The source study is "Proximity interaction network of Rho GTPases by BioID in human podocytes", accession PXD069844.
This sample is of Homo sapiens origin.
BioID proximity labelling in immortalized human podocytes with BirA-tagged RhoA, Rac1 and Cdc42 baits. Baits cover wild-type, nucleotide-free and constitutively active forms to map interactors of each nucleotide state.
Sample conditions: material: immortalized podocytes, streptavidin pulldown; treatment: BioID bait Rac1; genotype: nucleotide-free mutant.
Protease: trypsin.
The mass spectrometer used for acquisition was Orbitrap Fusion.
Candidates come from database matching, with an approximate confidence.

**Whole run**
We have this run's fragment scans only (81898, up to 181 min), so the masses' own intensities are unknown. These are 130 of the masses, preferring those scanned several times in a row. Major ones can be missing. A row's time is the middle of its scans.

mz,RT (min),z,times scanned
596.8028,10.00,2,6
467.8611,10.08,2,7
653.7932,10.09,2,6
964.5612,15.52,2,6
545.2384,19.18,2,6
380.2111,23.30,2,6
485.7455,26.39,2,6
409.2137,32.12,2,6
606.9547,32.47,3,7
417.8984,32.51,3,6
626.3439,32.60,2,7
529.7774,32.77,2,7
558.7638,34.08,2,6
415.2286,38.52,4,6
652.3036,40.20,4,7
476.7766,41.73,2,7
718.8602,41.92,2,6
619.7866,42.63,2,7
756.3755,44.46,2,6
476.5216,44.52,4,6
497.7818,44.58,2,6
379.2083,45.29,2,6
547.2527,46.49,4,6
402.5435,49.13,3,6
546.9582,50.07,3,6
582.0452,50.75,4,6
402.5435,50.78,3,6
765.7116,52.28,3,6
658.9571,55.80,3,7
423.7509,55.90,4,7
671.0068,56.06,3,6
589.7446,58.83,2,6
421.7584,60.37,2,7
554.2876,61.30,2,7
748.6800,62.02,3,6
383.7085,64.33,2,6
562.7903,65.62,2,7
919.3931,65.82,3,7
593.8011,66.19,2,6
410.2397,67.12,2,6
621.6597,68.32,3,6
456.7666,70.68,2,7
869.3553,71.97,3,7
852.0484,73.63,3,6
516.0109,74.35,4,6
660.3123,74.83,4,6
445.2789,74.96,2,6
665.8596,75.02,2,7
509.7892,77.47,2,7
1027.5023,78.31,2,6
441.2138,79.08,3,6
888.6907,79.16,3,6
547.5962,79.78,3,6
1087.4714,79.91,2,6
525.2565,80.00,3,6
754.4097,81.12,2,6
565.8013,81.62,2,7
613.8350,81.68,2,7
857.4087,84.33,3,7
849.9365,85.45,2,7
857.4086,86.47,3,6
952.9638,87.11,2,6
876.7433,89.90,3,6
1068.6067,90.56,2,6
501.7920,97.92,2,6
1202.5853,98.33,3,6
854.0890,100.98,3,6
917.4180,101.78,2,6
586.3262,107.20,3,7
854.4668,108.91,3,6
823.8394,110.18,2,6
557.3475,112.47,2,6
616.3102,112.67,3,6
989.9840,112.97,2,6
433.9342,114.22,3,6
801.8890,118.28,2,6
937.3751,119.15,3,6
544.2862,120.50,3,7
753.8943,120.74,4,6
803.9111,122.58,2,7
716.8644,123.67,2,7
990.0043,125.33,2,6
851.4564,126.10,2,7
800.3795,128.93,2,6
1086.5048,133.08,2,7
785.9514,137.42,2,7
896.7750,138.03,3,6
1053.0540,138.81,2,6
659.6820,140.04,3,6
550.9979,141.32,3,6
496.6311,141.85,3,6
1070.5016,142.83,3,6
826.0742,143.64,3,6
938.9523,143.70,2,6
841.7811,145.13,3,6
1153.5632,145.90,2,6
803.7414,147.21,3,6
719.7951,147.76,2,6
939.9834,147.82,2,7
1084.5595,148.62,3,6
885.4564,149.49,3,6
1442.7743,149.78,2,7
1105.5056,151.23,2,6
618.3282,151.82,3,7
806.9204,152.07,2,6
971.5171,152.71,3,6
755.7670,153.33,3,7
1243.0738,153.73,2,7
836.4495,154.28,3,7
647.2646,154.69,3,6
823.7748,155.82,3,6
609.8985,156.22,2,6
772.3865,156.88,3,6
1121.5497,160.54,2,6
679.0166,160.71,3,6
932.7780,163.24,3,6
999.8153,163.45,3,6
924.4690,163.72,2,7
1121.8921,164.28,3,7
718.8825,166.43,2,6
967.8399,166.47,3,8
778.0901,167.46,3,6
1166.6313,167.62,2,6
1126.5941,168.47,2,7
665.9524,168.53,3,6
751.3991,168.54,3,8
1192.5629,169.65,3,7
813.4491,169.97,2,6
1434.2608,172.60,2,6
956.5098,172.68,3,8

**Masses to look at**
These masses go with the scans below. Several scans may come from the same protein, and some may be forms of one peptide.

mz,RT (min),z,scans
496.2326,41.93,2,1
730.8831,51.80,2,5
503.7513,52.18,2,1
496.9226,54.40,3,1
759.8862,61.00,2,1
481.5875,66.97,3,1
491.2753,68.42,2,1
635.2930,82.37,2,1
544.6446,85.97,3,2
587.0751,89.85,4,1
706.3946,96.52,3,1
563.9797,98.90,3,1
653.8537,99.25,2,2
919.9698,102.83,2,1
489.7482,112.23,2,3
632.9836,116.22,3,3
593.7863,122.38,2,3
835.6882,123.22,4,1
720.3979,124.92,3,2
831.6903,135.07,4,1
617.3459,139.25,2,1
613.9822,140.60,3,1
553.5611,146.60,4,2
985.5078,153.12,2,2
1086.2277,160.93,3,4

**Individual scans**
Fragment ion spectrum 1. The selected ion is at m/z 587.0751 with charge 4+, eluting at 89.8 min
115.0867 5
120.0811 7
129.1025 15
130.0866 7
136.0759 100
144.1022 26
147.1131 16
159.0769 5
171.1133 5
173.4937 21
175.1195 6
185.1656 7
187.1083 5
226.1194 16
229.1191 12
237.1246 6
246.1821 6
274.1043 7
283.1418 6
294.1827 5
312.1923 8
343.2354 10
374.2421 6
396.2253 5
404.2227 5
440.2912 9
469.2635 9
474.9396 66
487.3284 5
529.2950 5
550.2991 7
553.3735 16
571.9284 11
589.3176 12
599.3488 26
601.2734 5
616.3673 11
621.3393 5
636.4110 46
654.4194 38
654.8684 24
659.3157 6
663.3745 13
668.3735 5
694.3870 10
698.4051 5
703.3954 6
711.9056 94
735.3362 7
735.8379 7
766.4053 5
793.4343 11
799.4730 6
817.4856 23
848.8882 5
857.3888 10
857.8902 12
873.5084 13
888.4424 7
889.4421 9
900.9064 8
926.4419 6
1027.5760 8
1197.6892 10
Proposed peptide: KLTPITYPQGLAM[Oxidation]AK[Succinyl]EIGAVK
Assignment confidence: strong
Lower-ranked matches: n/a
Fragment annotation: {"y1-H2O": 129.1025, "y1-NH3": 130.0866, "imm. Y": 136.0759, "y1": 147.1131, "y2": 246.1821, "int PQG": 283.1418, "int LTP-H2O": 294.1827, "int LTP": 312.1923, "b3": 343.2354, "y4": 374.2421, "int PQGL": 396.2253, "b4": 440.2912, "y5": 487.3284, "b5": 553.3735, "y6-NH3": 599.3488, "y6": 616.3673, "b6-H2O": 636.4110, "b6": 654.4194, "b7-H2O": 799.4730, "b7": 817.4856, "y16-NH3 2+": 888.4424}

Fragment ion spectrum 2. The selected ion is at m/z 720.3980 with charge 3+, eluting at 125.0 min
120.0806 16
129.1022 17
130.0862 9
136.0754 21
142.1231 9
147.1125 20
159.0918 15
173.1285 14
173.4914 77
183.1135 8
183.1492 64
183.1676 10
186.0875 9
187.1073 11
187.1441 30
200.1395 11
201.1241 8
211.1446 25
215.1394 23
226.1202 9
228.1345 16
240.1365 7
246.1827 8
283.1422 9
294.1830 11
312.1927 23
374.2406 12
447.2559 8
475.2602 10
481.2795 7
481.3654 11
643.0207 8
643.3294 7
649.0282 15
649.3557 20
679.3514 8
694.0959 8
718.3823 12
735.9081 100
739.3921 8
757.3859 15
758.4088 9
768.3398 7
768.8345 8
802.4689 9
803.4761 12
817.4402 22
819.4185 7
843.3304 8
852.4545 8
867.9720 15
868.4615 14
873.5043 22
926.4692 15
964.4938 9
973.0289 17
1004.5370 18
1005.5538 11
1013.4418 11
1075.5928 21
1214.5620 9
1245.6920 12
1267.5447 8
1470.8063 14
Compared with scan 1, this peptide measures about 186.10 Da lighter. Recurring here: that scan's y1, y2 and y4.
Proposed peptide: LTPITYPQGLAMAK[Carboxymethyl]EIGAVK
Assignment confidence: moderate
Lower-ranked matches: n/a
Fragment annotation: {"y1-H2O": 129.1022, "y1-NH3": 130.0862, "imm. Y": 136.0754, "y1": 147.1125, "int PI-CO": 183.1492, "int QG": 186.0875, "a2": 187.1441, "int PI": 211.1446, "b2": 215.1394, "int PQ": 226.1202, "int GAV": 228.1345, "y2": 246.1827, "int PQG": 283.1422, "b3-H2O": 294.1830, "b3": 312.1927, "y4": 374.2406, "int PITY": 475.2602, "y14 2+": 735.9081, "y7": 802.4689, "y15 2+": 817.4402, "y16 2+": 867.9720, "y8": 873.5043, "y18 2+": 973.0289, "y9": 1004.5370, "y10": 1075.5928, "y12": 1245.6920, "y14": 1470.8063}

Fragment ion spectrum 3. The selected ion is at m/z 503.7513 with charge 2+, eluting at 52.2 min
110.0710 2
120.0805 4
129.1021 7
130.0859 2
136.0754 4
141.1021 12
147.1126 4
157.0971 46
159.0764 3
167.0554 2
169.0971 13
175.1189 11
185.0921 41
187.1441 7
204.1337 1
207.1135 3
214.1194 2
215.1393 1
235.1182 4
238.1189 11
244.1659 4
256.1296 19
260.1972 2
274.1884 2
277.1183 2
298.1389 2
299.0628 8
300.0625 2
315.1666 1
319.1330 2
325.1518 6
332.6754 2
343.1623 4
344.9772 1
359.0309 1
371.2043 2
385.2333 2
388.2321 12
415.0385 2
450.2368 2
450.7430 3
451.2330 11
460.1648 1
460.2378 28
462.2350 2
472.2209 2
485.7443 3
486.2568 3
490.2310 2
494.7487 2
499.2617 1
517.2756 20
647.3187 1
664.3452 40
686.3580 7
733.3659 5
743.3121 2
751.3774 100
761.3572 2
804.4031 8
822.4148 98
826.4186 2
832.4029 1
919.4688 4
Proposed peptide: SPASFENVR
Assignment confidence: very strong
Lower-ranked matches: n/a
Fragment annotation: {"imm. F": 120.0805, "int PA-CO": 141.1021, "a2": 157.0971, "int AS": 159.0764, "int PA": 169.0971, "y1": 175.1189, "b2": 185.0921, "int NV": 214.1194, "b3-H2O": 238.1189, "b3": 256.1296, "y2": 274.1884, "int FE": 277.1183, "a4": 315.1666, "b4-H2O": 325.1518, "y5 2+": 332.6754, "b4": 343.1623, "y3-NH3": 371.2043, "y3": 388.2321, "y8-H2O 2+": 451.2330, "y8 2+": 460.2378, "a5": 462.2350, "b5-H2O": 472.2209, "b5": 490.2310, "prec-H2O 2+": 494.7487, "y4-H2O": 499.2617, "y4": 517.2756, "y5-NH3": 647.3187, "y5": 664.3452, "y6-H2O": 733.3659, "y6": 751.3774, "y7-H2O": 804.4031, "y7": 822.4148, "y8": 919.4688}

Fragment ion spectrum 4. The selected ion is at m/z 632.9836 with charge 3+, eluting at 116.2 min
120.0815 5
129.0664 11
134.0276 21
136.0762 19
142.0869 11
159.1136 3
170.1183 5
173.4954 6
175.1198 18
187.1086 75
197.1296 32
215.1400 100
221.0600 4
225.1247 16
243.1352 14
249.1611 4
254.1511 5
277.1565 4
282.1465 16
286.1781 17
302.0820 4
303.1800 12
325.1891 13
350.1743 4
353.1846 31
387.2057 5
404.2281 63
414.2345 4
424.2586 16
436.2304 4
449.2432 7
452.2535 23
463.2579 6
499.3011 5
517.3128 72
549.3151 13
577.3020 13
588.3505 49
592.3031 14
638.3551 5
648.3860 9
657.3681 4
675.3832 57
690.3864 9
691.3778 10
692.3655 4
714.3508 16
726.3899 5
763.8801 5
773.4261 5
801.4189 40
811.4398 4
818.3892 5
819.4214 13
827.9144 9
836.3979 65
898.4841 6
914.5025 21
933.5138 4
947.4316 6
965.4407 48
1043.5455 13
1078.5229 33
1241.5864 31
Proposed peptide: EIGAVK[Carboxymethyl]YLEC[Carboxymethyl]SALTQR
Assignment confidence: moderate
Lower-ranked matches: n/a
Fragment annotation: {"int GA": 129.0664, "imm. Y": 136.0762, "y1": 175.1198, "a2": 215.1400, "b2-H2O": 225.1247, "b2": 243.1352, "int YL-CO": 249.1611, "int YL": 277.1565, "b3-H2O": 282.1465, "int VK[Carboxymethyl]": 286.1781, "y2": 303.1800, "int K[Carboxymethyl]Y": 350.1743, "b4-H2O": 353.1846, "y3": 404.2281, "int GAVK[Carboxymethyl]": 414.2345, "int VK[Carboxymethyl]Y": 449.2432, "b5-H2O": 452.2535, "int K[Carboxymethyl]YL": 463.2579, "y4-H2O": 499.3011, "y4": 517.3128, "y5": 588.3505, "int K[Carboxymethyl]YLE": 592.3031, "b6-H2O": 638.3551, "y6-H2O": 657.3681, "y6": 675.3832, "y11 2+": 714.3508, "y12 2+": 763.8801, "b7-H2O": 801.4189, "y7-H2O": 818.3892, "b7": 819.4214, "y14 2+": 827.9144, "y7": 836.3979, "b8-H2O": 914.5025, "y8-H2O": 947.4316, "y8": 965.4407, "b9-H2O": 1043.5455, "y9": 1078.5229, "y10": 1241.5864}

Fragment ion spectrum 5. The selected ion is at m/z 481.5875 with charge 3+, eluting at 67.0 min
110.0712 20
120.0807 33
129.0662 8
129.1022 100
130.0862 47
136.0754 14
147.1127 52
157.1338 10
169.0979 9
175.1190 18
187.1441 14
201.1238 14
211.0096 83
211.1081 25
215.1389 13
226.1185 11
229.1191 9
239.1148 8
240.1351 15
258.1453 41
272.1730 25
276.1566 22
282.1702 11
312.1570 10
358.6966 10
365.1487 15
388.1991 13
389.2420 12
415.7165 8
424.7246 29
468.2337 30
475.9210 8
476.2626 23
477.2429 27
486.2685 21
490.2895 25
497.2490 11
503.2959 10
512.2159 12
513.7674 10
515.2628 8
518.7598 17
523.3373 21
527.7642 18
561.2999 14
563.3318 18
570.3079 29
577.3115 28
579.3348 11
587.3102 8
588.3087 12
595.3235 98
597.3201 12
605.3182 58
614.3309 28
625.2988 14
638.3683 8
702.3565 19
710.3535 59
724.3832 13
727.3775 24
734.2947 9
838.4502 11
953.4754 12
Proposed peptide: LD[Dehydrated]LRDDKDTIEK
Assignment confidence: weak
Lower-ranked matches: LDLRD[Dehydrated]DKDTIEK (very weak); LDLRDD[Dehydrated]KDTIEK (very weak)
The doubt is over which residue is modified.
Fragment annotation under the best match: {"y1-H2O": 129.1022, "y1-NH3": 130.0862, "y1": 147.1127, "int TI-CO": 187.1441, "b2": 211.1081, "int TI": 215.1389, "y2-H2O": 258.1453, "y2": 276.1566, "y6-NH3 2+": 358.6966, "y3": 389.2420, "y7-H2O 2+": 415.7165, "y7 2+": 424.7246, "b8-H2O 2+": 468.2337, "prec-NH3 3+": 475.9210, "b8 2+": 477.2429, "y4": 490.2895, "int RDDK": 515.2628, "b9-H2O 2+": 518.7598, "b9 2+": 527.7642, "b5-H2O": 577.3115, "y5-H2O": 587.3102, "b5": 595.3235, "y5": 605.3182, "b6": 710.3535, "b7": 838.4502, "b8": 953.4754}

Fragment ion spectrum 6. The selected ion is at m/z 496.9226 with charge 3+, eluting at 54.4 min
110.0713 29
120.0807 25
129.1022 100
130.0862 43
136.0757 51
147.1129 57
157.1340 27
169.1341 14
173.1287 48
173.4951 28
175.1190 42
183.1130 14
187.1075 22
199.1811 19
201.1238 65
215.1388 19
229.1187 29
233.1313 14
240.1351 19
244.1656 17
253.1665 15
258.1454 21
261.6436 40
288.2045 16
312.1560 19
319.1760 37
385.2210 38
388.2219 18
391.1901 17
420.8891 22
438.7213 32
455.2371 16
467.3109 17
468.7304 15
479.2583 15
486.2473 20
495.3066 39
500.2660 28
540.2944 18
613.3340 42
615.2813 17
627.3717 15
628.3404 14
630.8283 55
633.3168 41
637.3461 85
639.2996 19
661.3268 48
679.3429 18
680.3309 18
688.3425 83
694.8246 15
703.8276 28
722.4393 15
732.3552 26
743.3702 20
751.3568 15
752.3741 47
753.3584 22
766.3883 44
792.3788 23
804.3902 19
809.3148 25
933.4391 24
Proposed peptide: LDLRDDKDT[Formyl]IEK
Assignment confidence: strong
Lower-ranked matches: n/a
Fragment annotation: {"y1-H2O": 129.1022, "y1-NH3": 130.0862, "y1": 147.1129, "a2": 201.1238, "b2": 229.1187, "y2-H2O": 258.1454, "int DLR": 385.2210, "y10 3+": 420.8891, "y7 2+": 438.7213, "b8 2+": 486.2473, "b5": 613.3340, "y10 2+": 630.8283, "y5": 633.3168, "y11-H2O 2+": 679.3429, "y11 2+": 688.3425}

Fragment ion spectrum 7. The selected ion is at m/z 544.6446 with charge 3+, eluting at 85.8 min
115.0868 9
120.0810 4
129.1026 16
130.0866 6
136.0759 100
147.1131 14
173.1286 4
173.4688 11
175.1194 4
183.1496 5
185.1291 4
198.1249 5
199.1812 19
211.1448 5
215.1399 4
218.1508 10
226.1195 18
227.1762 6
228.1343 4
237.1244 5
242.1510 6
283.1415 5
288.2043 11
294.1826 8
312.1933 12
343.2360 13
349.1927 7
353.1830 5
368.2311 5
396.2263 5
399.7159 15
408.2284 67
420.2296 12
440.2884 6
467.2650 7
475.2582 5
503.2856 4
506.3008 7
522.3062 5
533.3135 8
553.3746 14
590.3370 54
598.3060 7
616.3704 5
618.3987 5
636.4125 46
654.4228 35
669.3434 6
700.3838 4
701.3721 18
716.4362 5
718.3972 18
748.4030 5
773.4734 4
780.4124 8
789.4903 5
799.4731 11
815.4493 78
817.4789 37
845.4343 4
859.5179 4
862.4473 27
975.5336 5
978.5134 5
Against scan 1, this peptide measures about 713.36 Da lighter. Recurring here: scan 1's b3, b4, b5, b6, b7 and y1.
Proposed peptide: KLTPITYPQGLAMAK
Assignment confidence: very strong
Lower-ranked matches: n/a
Fragment annotation: {"y1-H2O": 129.1026, "y1-NH3": 130.0866, "imm. Y": 136.0759, "y1": 147.1131, "int PI-CO": 183.1496, "int LA": 185.1291, "int PQ-CO": 198.1249, "int PI": 211.1448, "int LT": 215.1399, "y2": 218.1508, "int PQ": 226.1195, "int GLA": 242.1510, "int PQG": 283.1415, "int LTP-H2O": 294.1826, "int LTP": 312.1933, "b3": 343.2360, "y3": 349.1927, "int PQGL": 396.2263, "y8-NH3 2+": 399.7159, "y8 2+": 408.2284, "y4": 420.2296, "b4": 440.2884, "int PQGLA": 467.2650, "int PITY": 475.2582, "y5": 533.3135, "b5": 553.3746, "y6": 590.3370, "int PQGLAM": 598.3060, "b6-H2O": 636.4125, "b6": 654.4228, "y7-NH3": 701.3721, "y7": 718.3972, "a7": 789.4903, "b7-H2O": 799.4731, "y8": 815.4493, "b7": 817.4789, "y9": 978.5134}

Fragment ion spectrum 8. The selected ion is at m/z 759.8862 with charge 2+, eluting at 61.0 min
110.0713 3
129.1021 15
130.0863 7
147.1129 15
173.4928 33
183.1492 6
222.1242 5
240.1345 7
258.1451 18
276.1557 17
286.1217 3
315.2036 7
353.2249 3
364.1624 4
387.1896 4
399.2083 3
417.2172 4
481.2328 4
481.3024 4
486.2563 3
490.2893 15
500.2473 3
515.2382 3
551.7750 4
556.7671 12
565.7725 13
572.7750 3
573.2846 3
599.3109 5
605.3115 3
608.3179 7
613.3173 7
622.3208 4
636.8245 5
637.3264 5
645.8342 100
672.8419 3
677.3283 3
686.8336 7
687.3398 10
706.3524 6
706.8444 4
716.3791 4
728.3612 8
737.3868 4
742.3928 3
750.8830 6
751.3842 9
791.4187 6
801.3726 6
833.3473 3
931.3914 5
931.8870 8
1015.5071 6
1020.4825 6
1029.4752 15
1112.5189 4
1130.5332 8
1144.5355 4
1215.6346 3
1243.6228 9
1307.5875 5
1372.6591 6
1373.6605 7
Proposed peptide: LDLRDDK[Carboxymethyl]DTIEK
Assignment confidence: moderate
Lower-ranked matches: n/a
Fragment annotation: {"y1-H2O": 129.1021, "y1-NH3": 130.0863, "y1": 147.1129, "y2-H2O": 258.1451, "y2": 276.1557, "y4": 490.2893, "int DLRD": 500.2473, "b8 2+": 515.2382, "b9-H2O 2+": 556.7671, "b9 2+": 565.7725, "y5": 605.3115, "b10-H2O 2+": 613.3173, "b10 2+": 622.3208, "y10-H2O 2+": 636.8245, "y10-NH3 2+": 637.3264, "y10 2+": 645.8342, "b11 2+": 686.8336, "b11 2+ M+1": 687.3398, "b6": 728.3612, "prec-H2O 2+": 750.8830, "prec-NH3 2+": 751.3842, "y6": 791.4187, "b8": 1029.4752, "b9-H2O": 1112.5189, "b9": 1130.5332, "b10": 1243.6228, "b11": 1372.6591, "b11 M+1": 1373.6605}

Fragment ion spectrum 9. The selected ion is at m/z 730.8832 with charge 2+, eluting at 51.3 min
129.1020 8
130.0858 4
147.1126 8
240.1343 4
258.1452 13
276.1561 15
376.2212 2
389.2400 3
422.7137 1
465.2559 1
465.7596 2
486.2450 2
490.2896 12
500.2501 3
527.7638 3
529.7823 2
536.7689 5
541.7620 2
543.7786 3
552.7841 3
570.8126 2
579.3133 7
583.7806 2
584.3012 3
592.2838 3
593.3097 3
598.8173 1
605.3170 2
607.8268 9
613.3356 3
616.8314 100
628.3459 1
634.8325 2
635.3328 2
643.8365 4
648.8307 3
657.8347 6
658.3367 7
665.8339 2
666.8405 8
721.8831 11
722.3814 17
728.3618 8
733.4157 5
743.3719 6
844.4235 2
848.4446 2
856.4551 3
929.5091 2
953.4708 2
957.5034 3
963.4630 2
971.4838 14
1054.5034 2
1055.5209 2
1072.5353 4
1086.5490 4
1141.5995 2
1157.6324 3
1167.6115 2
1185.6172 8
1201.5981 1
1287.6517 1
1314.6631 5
Against scan 6, this peptide measures about 27.99 Da lighter. The peaks in common include that scan's b5, b8 2+ and y1. Moved by the same mass, divided by the ion's charge: scan 6's y5 to 605.3170, y10 2+ to 616.8314.
Proposed peptide: LDLRDDKDTIEK
Assignment confidence: very strong
Lower-ranked matches: n/a
Fragment annotation: {"y1-H2O": 129.1020, "y1-NH3": 130.0858, "y1": 147.1126, "y2-H2O": 258.1452, "y2": 276.1561, "y3": 389.2400, "b8 2+": 486.2450, "y4": 490.2896, "int DLRD": 500.2501, "b9-H2O 2+": 527.7638, "b9 2+": 536.7689, "b10-H2O 2+": 584.3012, "b10 2+": 593.3097, "y5": 605.3170, "y10-H2O 2+": 607.8268, "b5": 613.3356, "y10 2+": 616.8314, "b11-H2O 2+": 648.8307, "b11 2+": 657.8347, "b11 2+ M+1": 658.3367, "y11-NH3 2+": 665.8339, "prec-H2O 2+": 721.8831, "prec-NH3 2+": 722.3814, "b6": 728.3618, "y6": 733.4157, "y7": 848.4446, "b7": 856.4551, "b8-H2O": 953.4708, "y8": 963.4630, "b8": 971.4838, "b9": 1072.5353, "b10-H2O": 1167.6115, "b10": 1185.6172, "b11": 1314.6631}

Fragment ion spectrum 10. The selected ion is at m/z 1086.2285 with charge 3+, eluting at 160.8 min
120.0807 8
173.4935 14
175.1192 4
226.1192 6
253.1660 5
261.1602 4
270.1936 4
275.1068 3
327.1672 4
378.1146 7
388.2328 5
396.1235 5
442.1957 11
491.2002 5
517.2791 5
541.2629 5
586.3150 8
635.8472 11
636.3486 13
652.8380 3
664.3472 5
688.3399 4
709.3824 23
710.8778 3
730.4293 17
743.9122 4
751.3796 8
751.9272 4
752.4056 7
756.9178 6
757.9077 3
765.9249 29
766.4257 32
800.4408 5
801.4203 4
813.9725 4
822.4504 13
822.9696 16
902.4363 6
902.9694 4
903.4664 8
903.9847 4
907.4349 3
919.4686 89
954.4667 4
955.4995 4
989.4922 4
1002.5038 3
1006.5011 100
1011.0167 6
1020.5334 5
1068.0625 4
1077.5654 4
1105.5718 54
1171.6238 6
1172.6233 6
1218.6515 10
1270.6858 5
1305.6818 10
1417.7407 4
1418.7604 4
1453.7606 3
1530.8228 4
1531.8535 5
Against scan 3, the neutral mass is about 2250.18 Da heavier. Recurring here: scan 3's y1, y3, y4, y5, y6 and y8.
Proposed peptide: LRPLSYPQTDVFLIC[Carboxymethyl]FSLVSPASFENVR
Assignment confidence: very strong
Lower-ranked matches: n/a
Fragment annotation: {"imm. F": 120.0807, "y1": 175.1192, "int PQ": 226.1192, "b2-NH3": 253.1660, "int FL": 261.1602, "b2": 270.1936, "int IC[Carboxymethyl]": 275.1068, "int PQT": 327.1672, "int C[Carboxymethyl]FS-H2O": 378.1146, "y3": 388.2328, "int C[Carboxymethyl]FS": 396.1235, "int PQTD": 442.1957, "y4": 517.2791, "int PQTDV": 541.2629, "b10 2+": 586.3150, "b11 2+": 635.8472, "b11 2+ M+1": 636.3486, "y5": 664.3472, "b12 2+": 709.3824, "b6": 730.4293, "y6": 751.3796, "b13-H2O 2+": 756.9178, "b13 2+": 765.9249, "b13 2+ M+1": 766.4257, "y8-NH3": 902.4363, "b15 2+": 902.9694, "b15 2+ M+1": 903.4664, "y8": 919.4686, "y9": 1006.5011, "b17-H2O 2+": 1011.0167, "b18-NH3 2+": 1068.0625, "y10": 1105.5718, "b10": 1171.6238, "b10 M+1": 1172.6233, "y11": 1218.6515, "b11": 1270.6858, "y12": 1305.6818, "b12": 1417.7407, "b13": 1530.8228}

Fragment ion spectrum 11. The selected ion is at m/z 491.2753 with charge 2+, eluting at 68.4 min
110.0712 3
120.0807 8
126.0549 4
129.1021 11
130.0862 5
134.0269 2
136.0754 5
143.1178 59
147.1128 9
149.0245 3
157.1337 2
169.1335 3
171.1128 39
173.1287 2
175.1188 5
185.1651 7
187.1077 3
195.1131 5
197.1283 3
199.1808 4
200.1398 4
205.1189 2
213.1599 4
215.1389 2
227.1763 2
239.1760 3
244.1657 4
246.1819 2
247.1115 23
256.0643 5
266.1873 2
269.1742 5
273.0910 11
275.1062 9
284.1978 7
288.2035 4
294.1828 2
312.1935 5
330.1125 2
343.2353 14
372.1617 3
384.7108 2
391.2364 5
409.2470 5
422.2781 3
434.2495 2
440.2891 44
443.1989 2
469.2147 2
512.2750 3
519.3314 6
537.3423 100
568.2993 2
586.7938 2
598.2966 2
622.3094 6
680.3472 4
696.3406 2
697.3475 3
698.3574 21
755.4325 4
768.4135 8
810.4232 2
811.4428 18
Proposed peptide: AVLC[Carboxymethyl]PPPVK
Assignment confidence: very strong
Lower-ranked matches: n/a
Fragment annotation: {"y1-H2O": 129.1021, "y1-NH3": 130.0862, "a2": 143.1178, "y1": 147.1128, "int PV-CO": 169.1335, "b2": 171.1128, "int VL-CO": 185.1651, "int PP": 195.1131, "int PV": 197.1283, "int VL": 213.1599, "y2": 246.1819, "int LC[Carboxymethyl]-CO": 247.1115, "b3-H2O": 266.1873, "y5 2+": 269.1742, "int LC[Carboxymethyl]": 275.1062, "b3": 284.1978, "int PPV": 294.1828, "y3": 343.2353, "int LC[Carboxymethyl]P": 372.1617, "int PPPV": 391.2364, "y4-H2O": 422.2781, "y4": 440.2891, "int LC[Carboxymethyl]PP": 469.2147, "y5": 537.3423, "y6": 698.3574, "y7": 811.4428}

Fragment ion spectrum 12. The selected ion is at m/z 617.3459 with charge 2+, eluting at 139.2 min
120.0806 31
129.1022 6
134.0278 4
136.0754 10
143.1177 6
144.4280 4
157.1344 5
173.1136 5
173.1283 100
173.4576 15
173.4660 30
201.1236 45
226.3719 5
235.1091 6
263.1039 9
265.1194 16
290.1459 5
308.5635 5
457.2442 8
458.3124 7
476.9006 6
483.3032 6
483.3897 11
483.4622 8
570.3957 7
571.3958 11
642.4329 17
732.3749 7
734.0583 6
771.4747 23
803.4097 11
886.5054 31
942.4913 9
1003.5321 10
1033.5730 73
Proposed peptide: TVFDEAIRAVL
Assignment confidence: very strong
Lower-ranked matches: n/a
Fragment annotation: {"imm. F": 120.0806, "a2": 173.1283, "b2": 201.1236, "int FD-CO": 235.1091, "int FD": 263.1039, "y4": 458.3124, "y5": 571.3958, "y6": 642.4329, "y7": 771.4747, "y8": 886.5054, "b9": 1003.5321, "y9": 1033.5730}

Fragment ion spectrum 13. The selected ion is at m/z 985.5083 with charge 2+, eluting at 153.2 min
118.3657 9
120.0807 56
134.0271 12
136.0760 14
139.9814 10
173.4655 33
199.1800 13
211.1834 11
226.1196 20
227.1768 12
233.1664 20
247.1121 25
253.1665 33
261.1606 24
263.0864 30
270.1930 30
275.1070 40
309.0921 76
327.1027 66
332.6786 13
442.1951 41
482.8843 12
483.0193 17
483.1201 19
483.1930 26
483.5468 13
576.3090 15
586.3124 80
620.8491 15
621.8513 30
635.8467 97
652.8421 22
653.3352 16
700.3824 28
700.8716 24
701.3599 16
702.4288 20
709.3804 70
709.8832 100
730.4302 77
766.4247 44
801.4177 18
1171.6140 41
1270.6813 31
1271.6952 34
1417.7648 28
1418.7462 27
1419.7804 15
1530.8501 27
Relative to scan 10, this peptide measures about 1286.66 Da lighter. Recurring here: that scan's b6, b10, b10 2+, b11, b11 2+, b12, b12 2+ and b13.
Proposed peptide: LRPLSYPQTDVFLIC[Carboxymethyl]F
Assignment confidence: strong
Lower-ranked matches: n/a
Fragment annotation: {"imm. F": 120.0807, "imm. Y": 136.0760, "int LI-CO": 199.1800, "int PQ": 226.1196, "int LI": 227.1768, "int FL-CO": 233.1664, "int IC[Carboxymethyl]-CO": 247.1121, "b2-NH3": 253.1665, "int FL": 261.1606, "b2": 270.1930, "int IC[Carboxymethyl]": 275.1070, "y2-H2O": 309.0921, "y2": 327.1027, "int PQTD": 442.1951, "b10 2+": 586.3124, "b11 2+": 635.8467, "b12-H2O 2+": 700.3824, "b12-NH3 2+": 700.8716, "a6": 702.4288, "b12 2+": 709.3804, "b12 2+ M+1": 709.8832, "b6": 730.4302, "b10": 1171.6140, "b11": 1270.6813, "b11 M+1": 1271.6952, "b12": 1417.7648, "b13": 1530.8501}

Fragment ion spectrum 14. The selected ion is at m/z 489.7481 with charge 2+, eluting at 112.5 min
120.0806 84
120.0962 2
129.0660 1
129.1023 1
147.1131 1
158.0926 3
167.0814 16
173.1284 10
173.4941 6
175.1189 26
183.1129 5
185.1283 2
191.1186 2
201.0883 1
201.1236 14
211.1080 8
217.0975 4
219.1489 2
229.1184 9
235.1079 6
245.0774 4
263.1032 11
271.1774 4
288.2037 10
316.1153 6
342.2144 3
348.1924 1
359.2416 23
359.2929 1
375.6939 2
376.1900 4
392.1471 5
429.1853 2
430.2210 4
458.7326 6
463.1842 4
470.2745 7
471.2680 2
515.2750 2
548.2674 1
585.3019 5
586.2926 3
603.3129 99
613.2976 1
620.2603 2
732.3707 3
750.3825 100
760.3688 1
Proposed peptide: [Formyl]-TVFDEAIR
Assignment confidence: strong
Lower-ranked matches: n/a
Fragment annotation: {"imm. F": 120.0806, "y1-NH3": 158.0926, "y1": 175.1189, "int AI": 185.1283, "int EA": 201.0883, "a2": 201.1236, "b2-H2O": 211.1080, "b2": 229.1184, "int FD-CO": 235.1079, "int DE": 245.0774, "int FD": 263.1032, "y2-NH3": 271.1774, "y2": 288.2037, "int DEA": 316.1153, "y3-NH3": 342.2144, "a3": 348.1924, "y3": 359.2416, "y6 2+": 375.6939, "b3": 376.1900, "int FDE": 392.1471, "int FDEA": 463.1842, "y4-H2O": 470.2745, "y5-H2O": 585.3019, "y5-NH3": 586.2926, "y5": 603.3129, "b5": 620.2603, "y6-H2O": 732.3707, "y6": 750.3825}

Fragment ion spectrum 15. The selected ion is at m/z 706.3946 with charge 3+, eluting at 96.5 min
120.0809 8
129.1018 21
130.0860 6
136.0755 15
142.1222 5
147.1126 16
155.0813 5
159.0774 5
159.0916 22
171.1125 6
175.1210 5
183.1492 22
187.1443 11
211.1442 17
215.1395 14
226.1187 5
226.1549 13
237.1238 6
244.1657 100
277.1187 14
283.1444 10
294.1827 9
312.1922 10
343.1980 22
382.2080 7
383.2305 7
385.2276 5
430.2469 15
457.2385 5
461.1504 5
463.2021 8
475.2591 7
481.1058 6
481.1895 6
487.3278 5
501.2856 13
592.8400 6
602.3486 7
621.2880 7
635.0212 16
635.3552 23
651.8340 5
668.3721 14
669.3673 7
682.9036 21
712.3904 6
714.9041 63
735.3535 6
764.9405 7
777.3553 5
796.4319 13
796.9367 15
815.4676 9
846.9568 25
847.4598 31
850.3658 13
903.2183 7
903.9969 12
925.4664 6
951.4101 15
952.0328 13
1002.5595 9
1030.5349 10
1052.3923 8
Proposed peptide: LTPITYPQGLAM[Oxidation]AKEIGAVK
Assignment confidence: strong
Lower-ranked matches: n/a
Fragment annotation: {"y1-H2O": 129.1018, "y1-NH3": 130.0860, "imm. Y": 136.0755, "y1": 147.1126, "a2": 187.1443, "b2": 215.1395, "y5 2+": 244.1657, "b3-H2O": 294.1827, "b3": 312.1922, "int PITY": 475.2591, "y5": 487.3278, "y12 2+": 602.3486, "y18 3+": 635.0212, "y18 3+ M+1": 635.3552, "y14-CH4SO 2+": 682.9036, "y14 2+": 714.9041, "y15 2+": 796.4319, "y15 2+ M+1": 796.9367, "y16 2+": 846.9568, "y16 2+ M+1": 847.4598, "y18 2+": 952.0328, "y19 2+": 1002.5595}

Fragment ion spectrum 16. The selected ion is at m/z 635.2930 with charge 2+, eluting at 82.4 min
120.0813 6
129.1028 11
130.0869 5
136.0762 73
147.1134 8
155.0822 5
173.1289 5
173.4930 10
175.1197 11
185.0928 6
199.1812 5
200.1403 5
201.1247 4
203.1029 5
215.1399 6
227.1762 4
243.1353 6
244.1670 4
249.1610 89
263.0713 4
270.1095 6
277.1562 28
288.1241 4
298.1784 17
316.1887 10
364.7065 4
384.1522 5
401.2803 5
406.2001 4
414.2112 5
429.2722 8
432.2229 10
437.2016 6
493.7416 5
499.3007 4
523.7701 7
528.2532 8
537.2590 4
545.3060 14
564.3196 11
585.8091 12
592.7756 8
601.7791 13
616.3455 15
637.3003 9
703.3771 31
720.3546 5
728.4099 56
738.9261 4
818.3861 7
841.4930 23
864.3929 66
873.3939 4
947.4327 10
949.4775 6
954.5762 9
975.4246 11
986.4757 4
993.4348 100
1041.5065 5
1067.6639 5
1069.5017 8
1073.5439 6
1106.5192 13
Proposed peptide: YLEC[Carboxymethyl]SALT[Formyl]QR
Assignment confidence: strong
Lower-ranked matches: n/a
Fragment annotation: {"imm. Y": 136.0762, "y1": 175.1197, "int LE-CO": 215.1399, "int LE": 243.1353, "a2": 249.1610, "b2": 277.1562, "b3": 406.2001, "y3-H2O": 414.2112, "y3": 432.2229, "y4": 545.3060, "y5": 616.3455, "y6": 703.3771, "y7": 864.3929, "y8-H2O": 975.4246, "y8": 993.4348, "y9": 1106.5192}

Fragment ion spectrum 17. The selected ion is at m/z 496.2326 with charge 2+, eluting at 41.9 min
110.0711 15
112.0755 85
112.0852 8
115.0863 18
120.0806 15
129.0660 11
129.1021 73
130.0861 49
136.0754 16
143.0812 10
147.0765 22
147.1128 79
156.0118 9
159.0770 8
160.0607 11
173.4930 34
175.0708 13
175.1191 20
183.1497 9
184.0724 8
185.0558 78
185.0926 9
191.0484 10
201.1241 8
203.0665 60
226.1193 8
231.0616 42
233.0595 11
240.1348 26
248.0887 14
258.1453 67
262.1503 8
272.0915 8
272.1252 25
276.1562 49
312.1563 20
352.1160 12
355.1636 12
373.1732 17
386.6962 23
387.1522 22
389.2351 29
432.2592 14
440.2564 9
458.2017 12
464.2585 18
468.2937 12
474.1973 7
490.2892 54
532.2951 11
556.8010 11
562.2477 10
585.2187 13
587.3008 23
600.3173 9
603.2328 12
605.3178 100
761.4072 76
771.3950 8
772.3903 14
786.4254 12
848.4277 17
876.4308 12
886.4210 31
Relative to scan 9, the neutral mass is about 469.30 Da lighter. The peaks in common include that scan's y1, y2, y3, y4 and y5. Moved by the same mass: scan 9's b7 to 387.1522 (b3 here), b9 to 603.2328 (b5 here).
Proposed peptide: DDK[Formyl]DTIEK
Assignment confidence: strong
Lower-ranked matches: [Formyl]-DDKDTIEK (very weak)
The doubt is over which residue is modified.
Fragment annotation under the best match: {"y1-H2O": 129.1021, "y1-NH3": 130.0861, "y1": 147.1128, "a2": 203.0665, "b2": 231.0616, "y2-H2O": 258.1453, "int DK[Formyl]": 272.1252, "y2": 276.1562, "int K[Formyl]DT-H2O": 355.1636, "int K[Formyl]DT": 373.1732, "b3": 387.1522, "y3": 389.2351, "y4": 490.2892, "b5-H2O": 585.2187, "y5-H2O": 587.3008, "b5": 603.2328, "y5": 605.3178, "y6": 761.4072, "y7": 876.4308}

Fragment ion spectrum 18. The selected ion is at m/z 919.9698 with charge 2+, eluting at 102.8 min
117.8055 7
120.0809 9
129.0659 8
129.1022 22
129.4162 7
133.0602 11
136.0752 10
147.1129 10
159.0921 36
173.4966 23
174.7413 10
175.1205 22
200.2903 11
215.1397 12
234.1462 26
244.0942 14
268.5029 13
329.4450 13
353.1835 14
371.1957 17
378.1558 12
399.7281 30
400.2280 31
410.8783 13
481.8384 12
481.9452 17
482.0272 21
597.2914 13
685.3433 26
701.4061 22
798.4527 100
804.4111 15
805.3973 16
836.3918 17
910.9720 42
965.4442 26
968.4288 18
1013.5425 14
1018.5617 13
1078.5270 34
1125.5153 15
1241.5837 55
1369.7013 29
Proposed peptide: EIGAVKYLEC[Carboxymethyl]SALTQR
Assignment confidence: strong
Lower-ranked matches: n/a
Fragment annotation: {"imm. Y": 136.0752, "y1": 175.1205, "a2": 215.1397, "b4-H2O": 353.1835, "b4": 371.1957, "y11 2+": 685.3433, "y7": 836.3918, "prec-H2O 2+": 910.9720, "y8": 965.4442, "y9": 1078.5270, "y10": 1241.5837, "y11": 1369.7013}

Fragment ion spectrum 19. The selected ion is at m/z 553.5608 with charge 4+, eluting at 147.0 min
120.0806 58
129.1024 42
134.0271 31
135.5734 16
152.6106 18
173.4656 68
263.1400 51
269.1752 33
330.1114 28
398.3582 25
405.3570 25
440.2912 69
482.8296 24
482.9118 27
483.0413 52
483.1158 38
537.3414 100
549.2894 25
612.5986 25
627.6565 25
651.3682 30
Against scan 11, the neutral mass is about 1229.68 Da heavier. The peaks in common include scan 11's y4, y5 and y5 2+.
Proposed peptide: GLKTVFDEAIRAVLC[Carboxymethyl]PPPVK
Assignment confidence: weak
Lower-ranked matches: n/a
Fragment annotation: {"imm. F": 120.0806, "y1-H2O": 129.1024, "y5 2+": 269.1752, "y4": 440.2912, "y5": 537.3414, "b12 2+": 651.3682}

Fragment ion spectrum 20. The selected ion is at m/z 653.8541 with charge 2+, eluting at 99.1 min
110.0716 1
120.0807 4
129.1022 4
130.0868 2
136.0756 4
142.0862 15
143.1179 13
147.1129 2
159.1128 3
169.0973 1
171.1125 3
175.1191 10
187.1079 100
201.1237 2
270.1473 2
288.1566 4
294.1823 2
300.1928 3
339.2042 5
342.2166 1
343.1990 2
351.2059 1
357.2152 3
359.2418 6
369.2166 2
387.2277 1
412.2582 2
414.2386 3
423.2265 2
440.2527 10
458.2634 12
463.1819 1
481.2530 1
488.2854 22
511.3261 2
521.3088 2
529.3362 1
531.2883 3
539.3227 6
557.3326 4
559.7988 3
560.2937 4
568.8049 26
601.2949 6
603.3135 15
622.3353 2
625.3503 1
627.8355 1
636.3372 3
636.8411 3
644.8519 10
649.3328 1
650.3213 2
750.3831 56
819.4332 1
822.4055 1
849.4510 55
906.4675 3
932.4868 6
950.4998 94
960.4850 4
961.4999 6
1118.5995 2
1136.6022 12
Compared with scan 14, this peptide measures about 328.21 Da heavier. Recurring here: scan 14's y1, y3, y5 and y6. Shifted by that mass: that scan's b2 to 557.3326 (b5 here).
Proposed peptide: GLK[Carboxymethyl]TVFDEAIR
Assignment confidence: moderate
Lower-ranked matches: n/a
Fragment annotation: {"imm. F": 120.0807, "a2": 143.1179, "b2": 171.1125, "y1": 175.1191, "int TV": 201.1237, "int K[Carboxymethyl]T-H2O": 270.1473, "int K[Carboxymethyl]T": 288.1566, "int LK[Carboxymethyl]": 300.1928, "b3-H2O": 339.2042, "y3-NH3": 342.2166, "b3": 357.2152, "y3": 359.2418, "int K[Carboxymethyl]TV-H2O": 369.2166, "int K[Carboxymethyl]TV": 387.2277, "b4-H2O": 440.2527, "b4": 458.2634, "int FDEA": 463.1819, "y4": 488.2854, "a5": 529.3362, "b5-H2O": 539.3227, "b5": 557.3326, "y9-H2O 2+": 559.7988, "y9-NH3 2+": 560.2937, "y9 2+": 568.8049, "y5": 603.3135, "y10 2+": 625.3503, "prec-H2O 2+": 644.8519, "y6": 750.3831, "b7": 819.4332, "y7": 849.4510, "y8-H2O": 932.4868, "y8": 950.4998, "y9-H2O": 1118.5995, "y9": 1136.6022}

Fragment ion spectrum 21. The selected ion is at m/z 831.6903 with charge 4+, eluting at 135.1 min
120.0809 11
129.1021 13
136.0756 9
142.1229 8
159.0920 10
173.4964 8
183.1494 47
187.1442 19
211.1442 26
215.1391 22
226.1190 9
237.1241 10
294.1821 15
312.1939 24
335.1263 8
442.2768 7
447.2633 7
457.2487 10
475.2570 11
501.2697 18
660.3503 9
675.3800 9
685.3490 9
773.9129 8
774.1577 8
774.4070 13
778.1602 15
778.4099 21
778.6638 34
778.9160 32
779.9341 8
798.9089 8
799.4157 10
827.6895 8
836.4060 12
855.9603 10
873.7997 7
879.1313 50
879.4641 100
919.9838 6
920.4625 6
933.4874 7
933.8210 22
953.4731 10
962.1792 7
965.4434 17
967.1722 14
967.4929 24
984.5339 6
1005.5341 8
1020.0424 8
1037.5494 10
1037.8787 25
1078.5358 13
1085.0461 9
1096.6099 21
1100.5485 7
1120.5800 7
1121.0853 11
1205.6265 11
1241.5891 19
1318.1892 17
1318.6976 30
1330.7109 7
Relative to scan 18, this peptide measures about 1484.81 Da heavier. Shared peaks include that scan's y7, y8, y9, y10 and y11 2+.
Proposed peptide: LTPITYPQGLAMAKEIGAVKYLEC[Carboxymethyl]SALTQR
Assignment confidence: very strong
Lower-ranked matches: n/a
Fragment annotation: {"imm. Y": 136.0756, "a2": 187.1442, "b2": 215.1391, "b3-H2O": 294.1821, "b3": 312.1939, "int PITY": 475.2570, "y6": 675.3800, "y11 2+": 685.3490, "y28 4+": 778.1602, "y28 4+ M+1": 778.4099, "y28 4+ M+2": 778.6638, "y28 4+ M+3": 778.9160, "y14 2+": 798.9089, "b15-NH3 2+": 799.4157, "y7": 836.4060, "b16-NH3 2+": 855.9603, "y24 3+": 879.1313, "y24 3+ M+1": 879.4641, "y16 2+": 919.9838, "y25 3+": 933.4874, "y8": 965.4434, "y26 3+": 967.1722, "y9": 1078.5358, "y19 2+": 1085.0461, "y20 2+": 1120.5800, "y20 2+ M+1": 1121.0853, "y22 2+": 1205.6265, "y10": 1241.5891, "y24 2+": 1318.1892, "y24 2+ M+1": 1318.6976}

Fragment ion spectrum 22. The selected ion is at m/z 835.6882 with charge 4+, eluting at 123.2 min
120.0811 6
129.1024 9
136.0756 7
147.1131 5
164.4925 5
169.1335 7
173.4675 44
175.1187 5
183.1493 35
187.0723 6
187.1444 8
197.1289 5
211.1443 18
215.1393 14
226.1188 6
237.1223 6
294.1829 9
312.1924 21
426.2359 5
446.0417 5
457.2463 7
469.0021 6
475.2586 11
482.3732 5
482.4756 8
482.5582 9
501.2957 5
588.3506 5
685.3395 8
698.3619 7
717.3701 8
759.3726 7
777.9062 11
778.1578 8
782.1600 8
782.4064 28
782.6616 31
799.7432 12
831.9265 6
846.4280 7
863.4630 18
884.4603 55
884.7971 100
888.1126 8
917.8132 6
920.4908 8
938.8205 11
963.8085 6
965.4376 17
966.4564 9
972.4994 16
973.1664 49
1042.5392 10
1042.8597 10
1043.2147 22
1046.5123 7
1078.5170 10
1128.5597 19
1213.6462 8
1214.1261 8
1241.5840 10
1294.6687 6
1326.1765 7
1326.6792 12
Relative to scan 21, the neutral mass is about 15.99 Da heavier. Recurring here: that scan's b2, b3, y8, y9, y10 and y11 2+. Shifted by that mass, divided by the ion's charge: that scan's y20 2+ to 1128.5597, y22 2+ to 1213.6462, y24 2+ to 1326.1765, y24 3+ to 884.4603, y25 3+ to 938.8205.
Proposed peptide: LTPITYPQGLAM[Oxidation]AKEIGAVKYLEC[Carboxymethyl]SALTQR
Assignment confidence: strong
Lower-ranked matches: n/a
Fragment annotation: {"imm. Y": 136.0756, "y1": 175.1187, "a2": 187.1444, "b2-H2O": 197.1289, "b2": 215.1393, "b3-H2O": 294.1829, "b3": 312.1924, "int PITY": 475.2586, "y5": 588.3506, "y11 2+": 685.3395, "y28 4+": 782.1600, "y28 4+ M+1": 782.4064, "y28 4+ M+2": 782.6616, "y15-H2O 2+": 846.4280, "b16-H2O 2+": 863.4630, "y24 3+": 884.4603, "y24 3+ M+1": 884.7971, "y25 3+": 938.8205, "y8": 965.4376, "y26 3+": 972.4994, "y28 3+": 1042.5392, "y9": 1078.5170, "y20 2+": 1128.5597, "y22 2+": 1213.6462, "y10": 1241.5840, "y24 2+": 1326.1765, "y24 2+ M+1": 1326.6792}

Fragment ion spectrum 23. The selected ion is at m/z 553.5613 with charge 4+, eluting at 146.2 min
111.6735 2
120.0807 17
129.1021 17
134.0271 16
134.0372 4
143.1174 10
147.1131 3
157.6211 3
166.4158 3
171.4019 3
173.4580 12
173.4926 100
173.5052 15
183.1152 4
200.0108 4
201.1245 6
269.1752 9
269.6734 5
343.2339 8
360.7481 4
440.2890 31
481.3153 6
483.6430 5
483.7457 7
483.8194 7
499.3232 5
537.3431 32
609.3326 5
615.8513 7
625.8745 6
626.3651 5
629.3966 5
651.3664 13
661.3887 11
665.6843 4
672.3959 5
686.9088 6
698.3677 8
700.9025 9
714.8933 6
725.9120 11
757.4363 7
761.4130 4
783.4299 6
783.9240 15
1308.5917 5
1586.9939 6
Against scan 11, the neutral mass is about 1229.68 Da heavier. The peaks in common include scan 11's y1, y3, y4, y5, y5 2+ and y6.
Proposed peptide: GLKTVFDEAIRAVLC[Carboxymethyl]PPPVK
Assignment confidence: very strong
Lower-ranked matches: n/a
Fragment annotation: {"imm. F": 120.0807, "y1-H2O": 129.1021, "a2": 143.1174, "y1": 147.1131, "int TV-H2O": 183.1152, "int TV": 201.1245, "y5 2+": 269.1752, "y3": 343.2339, "y4": 440.2890, "b5-H2O": 481.3153, "b5": 499.3232, "y5": 537.3431, "b11 2+": 615.8513, "y11 2+": 625.8745, "b12 2+": 651.3664, "y12 2+": 661.3887, "y6": 698.3677, "b13 2+": 700.9025, "y13 2+": 725.9120, "b14 2+": 757.4363, "b7": 761.4130, "y14 2+": 783.4299}

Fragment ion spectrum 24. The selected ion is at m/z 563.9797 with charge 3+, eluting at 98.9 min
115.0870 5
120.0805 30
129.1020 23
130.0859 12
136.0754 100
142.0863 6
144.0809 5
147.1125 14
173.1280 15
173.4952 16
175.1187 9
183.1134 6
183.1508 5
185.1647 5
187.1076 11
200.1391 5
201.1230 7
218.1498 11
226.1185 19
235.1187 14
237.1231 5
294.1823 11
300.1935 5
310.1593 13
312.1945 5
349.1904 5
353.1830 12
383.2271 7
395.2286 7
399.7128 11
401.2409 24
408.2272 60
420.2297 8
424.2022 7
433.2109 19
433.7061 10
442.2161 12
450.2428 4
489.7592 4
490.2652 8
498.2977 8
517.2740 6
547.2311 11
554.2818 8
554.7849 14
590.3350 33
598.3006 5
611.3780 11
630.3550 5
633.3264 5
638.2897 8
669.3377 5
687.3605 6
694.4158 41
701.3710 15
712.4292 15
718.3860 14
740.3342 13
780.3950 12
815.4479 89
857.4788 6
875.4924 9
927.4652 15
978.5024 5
Against scan 7, the neutral mass is about 58.01 Da heavier. Shared peaks include scan 7's y2, y3, y4, y6, y7, y8, y8 2+ and y9. Shifted by that mass: scan 7's b3 to 401.2409, b4 to 498.2977, b5 to 611.3780, b6 to 712.4292, b7 to 875.4924.
Proposed peptide: K[Carboxymethyl]LTPITYPQGLAMAK
Assignment confidence: moderate
Lower-ranked matches: n/a
Fragment annotation: {"y1-H2O": 129.1020, "y1-NH3": 130.0859, "imm. Y": 136.0754, "b2-NH3 2+": 142.0863, "y1": 147.1125, "y2-H2O": 200.1391, "b3 2+": 201.1230, "y2": 218.1498, "int PQ": 226.1185, "int LTP-H2O": 294.1823, "b2": 300.1935, "int LTP": 312.1945, "y3": 349.1904, "b3-H2O": 383.2271, "y8-NH3 2+": 399.7128, "b3": 401.2409, "y8 2+": 408.2272, "y4": 420.2297, "y9 2+": 489.7592, "b4": 498.2977, "y6": 590.3350, "int PQGLAM": 598.3006, "b5": 611.3780, "y13-NH3 2+": 687.3605, "b6-H2O": 694.4158, "y7-NH3": 701.3710, "b6": 712.4292, "y7": 718.3860, "y8": 815.4479, "b7-H2O": 857.4788, "b7": 875.4924, "y9": 978.5024}

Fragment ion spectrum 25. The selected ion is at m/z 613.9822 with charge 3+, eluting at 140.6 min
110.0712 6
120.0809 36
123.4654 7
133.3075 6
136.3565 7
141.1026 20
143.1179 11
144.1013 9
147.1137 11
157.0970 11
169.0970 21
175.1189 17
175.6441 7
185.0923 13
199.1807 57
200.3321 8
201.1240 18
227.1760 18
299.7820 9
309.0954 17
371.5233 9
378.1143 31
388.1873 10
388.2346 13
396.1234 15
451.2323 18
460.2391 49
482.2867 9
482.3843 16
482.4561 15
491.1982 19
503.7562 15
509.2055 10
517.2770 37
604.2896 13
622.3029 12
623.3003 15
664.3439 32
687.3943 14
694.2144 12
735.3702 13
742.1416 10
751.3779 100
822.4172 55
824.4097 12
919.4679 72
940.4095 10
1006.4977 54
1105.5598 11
Compared with scan 3, the neutral mass is about 833.44 Da heavier. Recurring here: that scan's y1, y3, y4, y5, y6, y7, y8 and y8 2+.
Proposed peptide: LIC[Carboxymethyl]FSLVSPASFENVR
Assignment confidence: very strong
Lower-ranked matches: n/a
Fragment annotation: {"imm. F": 120.0809, "int PA-CO": 141.1026, "int SP-CO": 157.0970, "int PA": 169.0970, "y1": 175.1189, "int SP": 185.0923, "a2": 199.1807, "int SL": 201.1240, "b2": 227.1760, "int C[Carboxymethyl]FS-H2O": 378.1143, "b3": 388.1873, "y3": 388.2346, "int C[Carboxymethyl]FS": 396.1234, "y8-H2O 2+": 451.2323, "y8 2+": 460.2391, "y9 2+": 503.7562, "int IC[Carboxymethyl]FS": 509.2055, "y4": 517.2770, "b5-H2O": 604.2896, "b5": 622.3029, "y5": 664.3439, "b6": 735.3702, "y6": 751.3779, "y7": 822.4172, "y8": 919.4679, "y9": 1006.4977, "y10": 1105.5598}

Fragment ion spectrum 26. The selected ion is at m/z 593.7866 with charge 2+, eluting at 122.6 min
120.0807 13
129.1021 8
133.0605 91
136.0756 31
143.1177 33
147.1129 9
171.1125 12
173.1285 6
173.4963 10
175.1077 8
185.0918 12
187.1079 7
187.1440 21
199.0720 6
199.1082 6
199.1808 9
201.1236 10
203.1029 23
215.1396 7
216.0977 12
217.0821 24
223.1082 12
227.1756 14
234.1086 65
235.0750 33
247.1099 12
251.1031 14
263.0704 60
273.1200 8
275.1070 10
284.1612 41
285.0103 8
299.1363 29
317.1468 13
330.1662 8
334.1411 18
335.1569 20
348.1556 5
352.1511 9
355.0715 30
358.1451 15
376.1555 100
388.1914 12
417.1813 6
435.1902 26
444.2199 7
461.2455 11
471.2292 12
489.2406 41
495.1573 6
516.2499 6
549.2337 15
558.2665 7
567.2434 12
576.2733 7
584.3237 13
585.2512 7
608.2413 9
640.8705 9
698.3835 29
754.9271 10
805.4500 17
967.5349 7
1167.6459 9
Proposed peptide: TC[Carboxymethyl]LLISYTTN
Assignment confidence: very strong
Lower-ranked matches: n/a
Fragment annotation: {"y1": 133.0605, "imm. Y": 136.0756, "int IS-CO": 173.1285, "int TT-CO": 175.1077, "int TT-H2O": 185.0918, "int LL-CO": 199.1808, "int IS": 201.1236, "int TT": 203.1029, "y2-H2O": 216.0977, "y2-NH3": 217.0821, "int SY-CO": 223.1082, "int LL": 227.1756, "y2": 234.1086, "a2": 235.0750, "int C[Carboxymethyl]L-CO": 247.1099, "int SY": 251.1031, "b2": 263.0704, "int C[Carboxymethyl]L": 275.1070, "y3-H2O": 317.1468, "int SYT-H2O": 334.1411, "y3": 335.1569, "a3": 348.1556, "int SYT": 352.1511, "b3-H2O": 358.1451, "b3": 376.1555, "int C[Carboxymethyl]LL": 388.1914, "a4": 461.2455, "b4-H2O": 471.2292, "b4": 489.2406, "y5-H2O": 567.2434, "y5": 585.2512}

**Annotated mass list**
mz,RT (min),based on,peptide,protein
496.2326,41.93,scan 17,DDK[Formyl]DTIEK (site uncertain),RAC1 (or a close relative)
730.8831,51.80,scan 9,LDLRDDKDTIEK,RAC1 (or a close relative)
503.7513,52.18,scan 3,SPASFENVR,RAC1 (or a close relative)
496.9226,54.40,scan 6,LDLRDDKDT[Formyl]IEK,RAC1 (or a close relative)
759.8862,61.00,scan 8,LDLRDDK[Carboxymethyl]DTIEK (uncertain),"RAC1 (or a close relative), if the peptide is right"
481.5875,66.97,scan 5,LD[Dehydrated]LRDDKDTIEK (site uncertain),RAC1 (or a close relative)
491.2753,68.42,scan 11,AVLC[Carboxymethyl]PPPVK,RAC1 (or a close relative)
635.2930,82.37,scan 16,YLEC[Carboxymethyl]SALT[Formyl]QR,RAC1 (or a close relative)
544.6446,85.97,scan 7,KLTPITYPQGLAMAK,RAC1
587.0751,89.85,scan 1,KLTPITYPQGLAM[Oxidation]AK[Succinyl]EIGAVK,RAC1
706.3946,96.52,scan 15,LTPITYPQGLAM[Oxidation]AKEIGAVK,RAC1
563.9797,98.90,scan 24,K[Carboxymethyl]LTPITYPQGLAMAK (uncertain),"RAC1, if the peptide is right"
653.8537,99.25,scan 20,GLK[Carboxymethyl]TVFDEAIR (uncertain),"RAC1 (or a close relative), if the peptide is right"
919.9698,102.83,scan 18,EIGAVKYLEC[Carboxymethyl]SALTQR,RAC1
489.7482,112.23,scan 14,[Formyl]-TVFDEAIR,RAC1 (or a close relative)
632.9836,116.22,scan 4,EIGAVK[Carboxymethyl]YLEC[Carboxymethyl]SALTQR (uncertain),"RAC1, if the peptide is right"
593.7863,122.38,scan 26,TC[Carboxymethyl]LLISYTTN,RAC1 (or a close relative)
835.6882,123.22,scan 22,LTPITYPQGLAM[Oxidation]AKEIGAVKYLEC[Carboxymethyl]SALTQR,RAC1
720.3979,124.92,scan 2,LTPITYPQGLAMAK[Carboxymethyl]EIGAVK (uncertain),"RAC1, if the peptide is right"
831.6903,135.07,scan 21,LTPITYPQGLAMAKEIGAVKYLEC[Carboxymethyl]SALTQR,RAC1
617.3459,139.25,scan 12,TVFDEAIRAVL,RAC1 (or a close relative)
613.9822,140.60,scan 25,LIC[Carboxymethyl]FSLVSPASFENVR,RAC1 (or a close relative)
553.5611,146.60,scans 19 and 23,GLKTVFDEAIRAVLC[Carboxymethyl]PPPVK,RAC1 (or a close relative)
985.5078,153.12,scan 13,LRPLSYPQTDVFLIC[Carboxymethyl]F,RAC1 (or a close relative)
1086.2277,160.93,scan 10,LRPLSYPQTDVFLIC[Carboxymethyl]FSLVSPASFENVR,RAC1 (or a close relative)

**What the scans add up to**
- Scans 1, 3, 5, 6, 7, 9, 10, 11, 12, 13, 14, 15, 16, 17, 18, 21, 22, 23, 25 and 26: 17 peptides of Ras-related C3 botulinum toxin substrate 1 (RAC1, P63000). These scans cover residues 17-26, 67-94, 117-128 and 133-183 of its 192 residues. 12 of the peptides could also come from a close relative. Scans 2, 4, 8, 19, 20 and 24 may belong here too.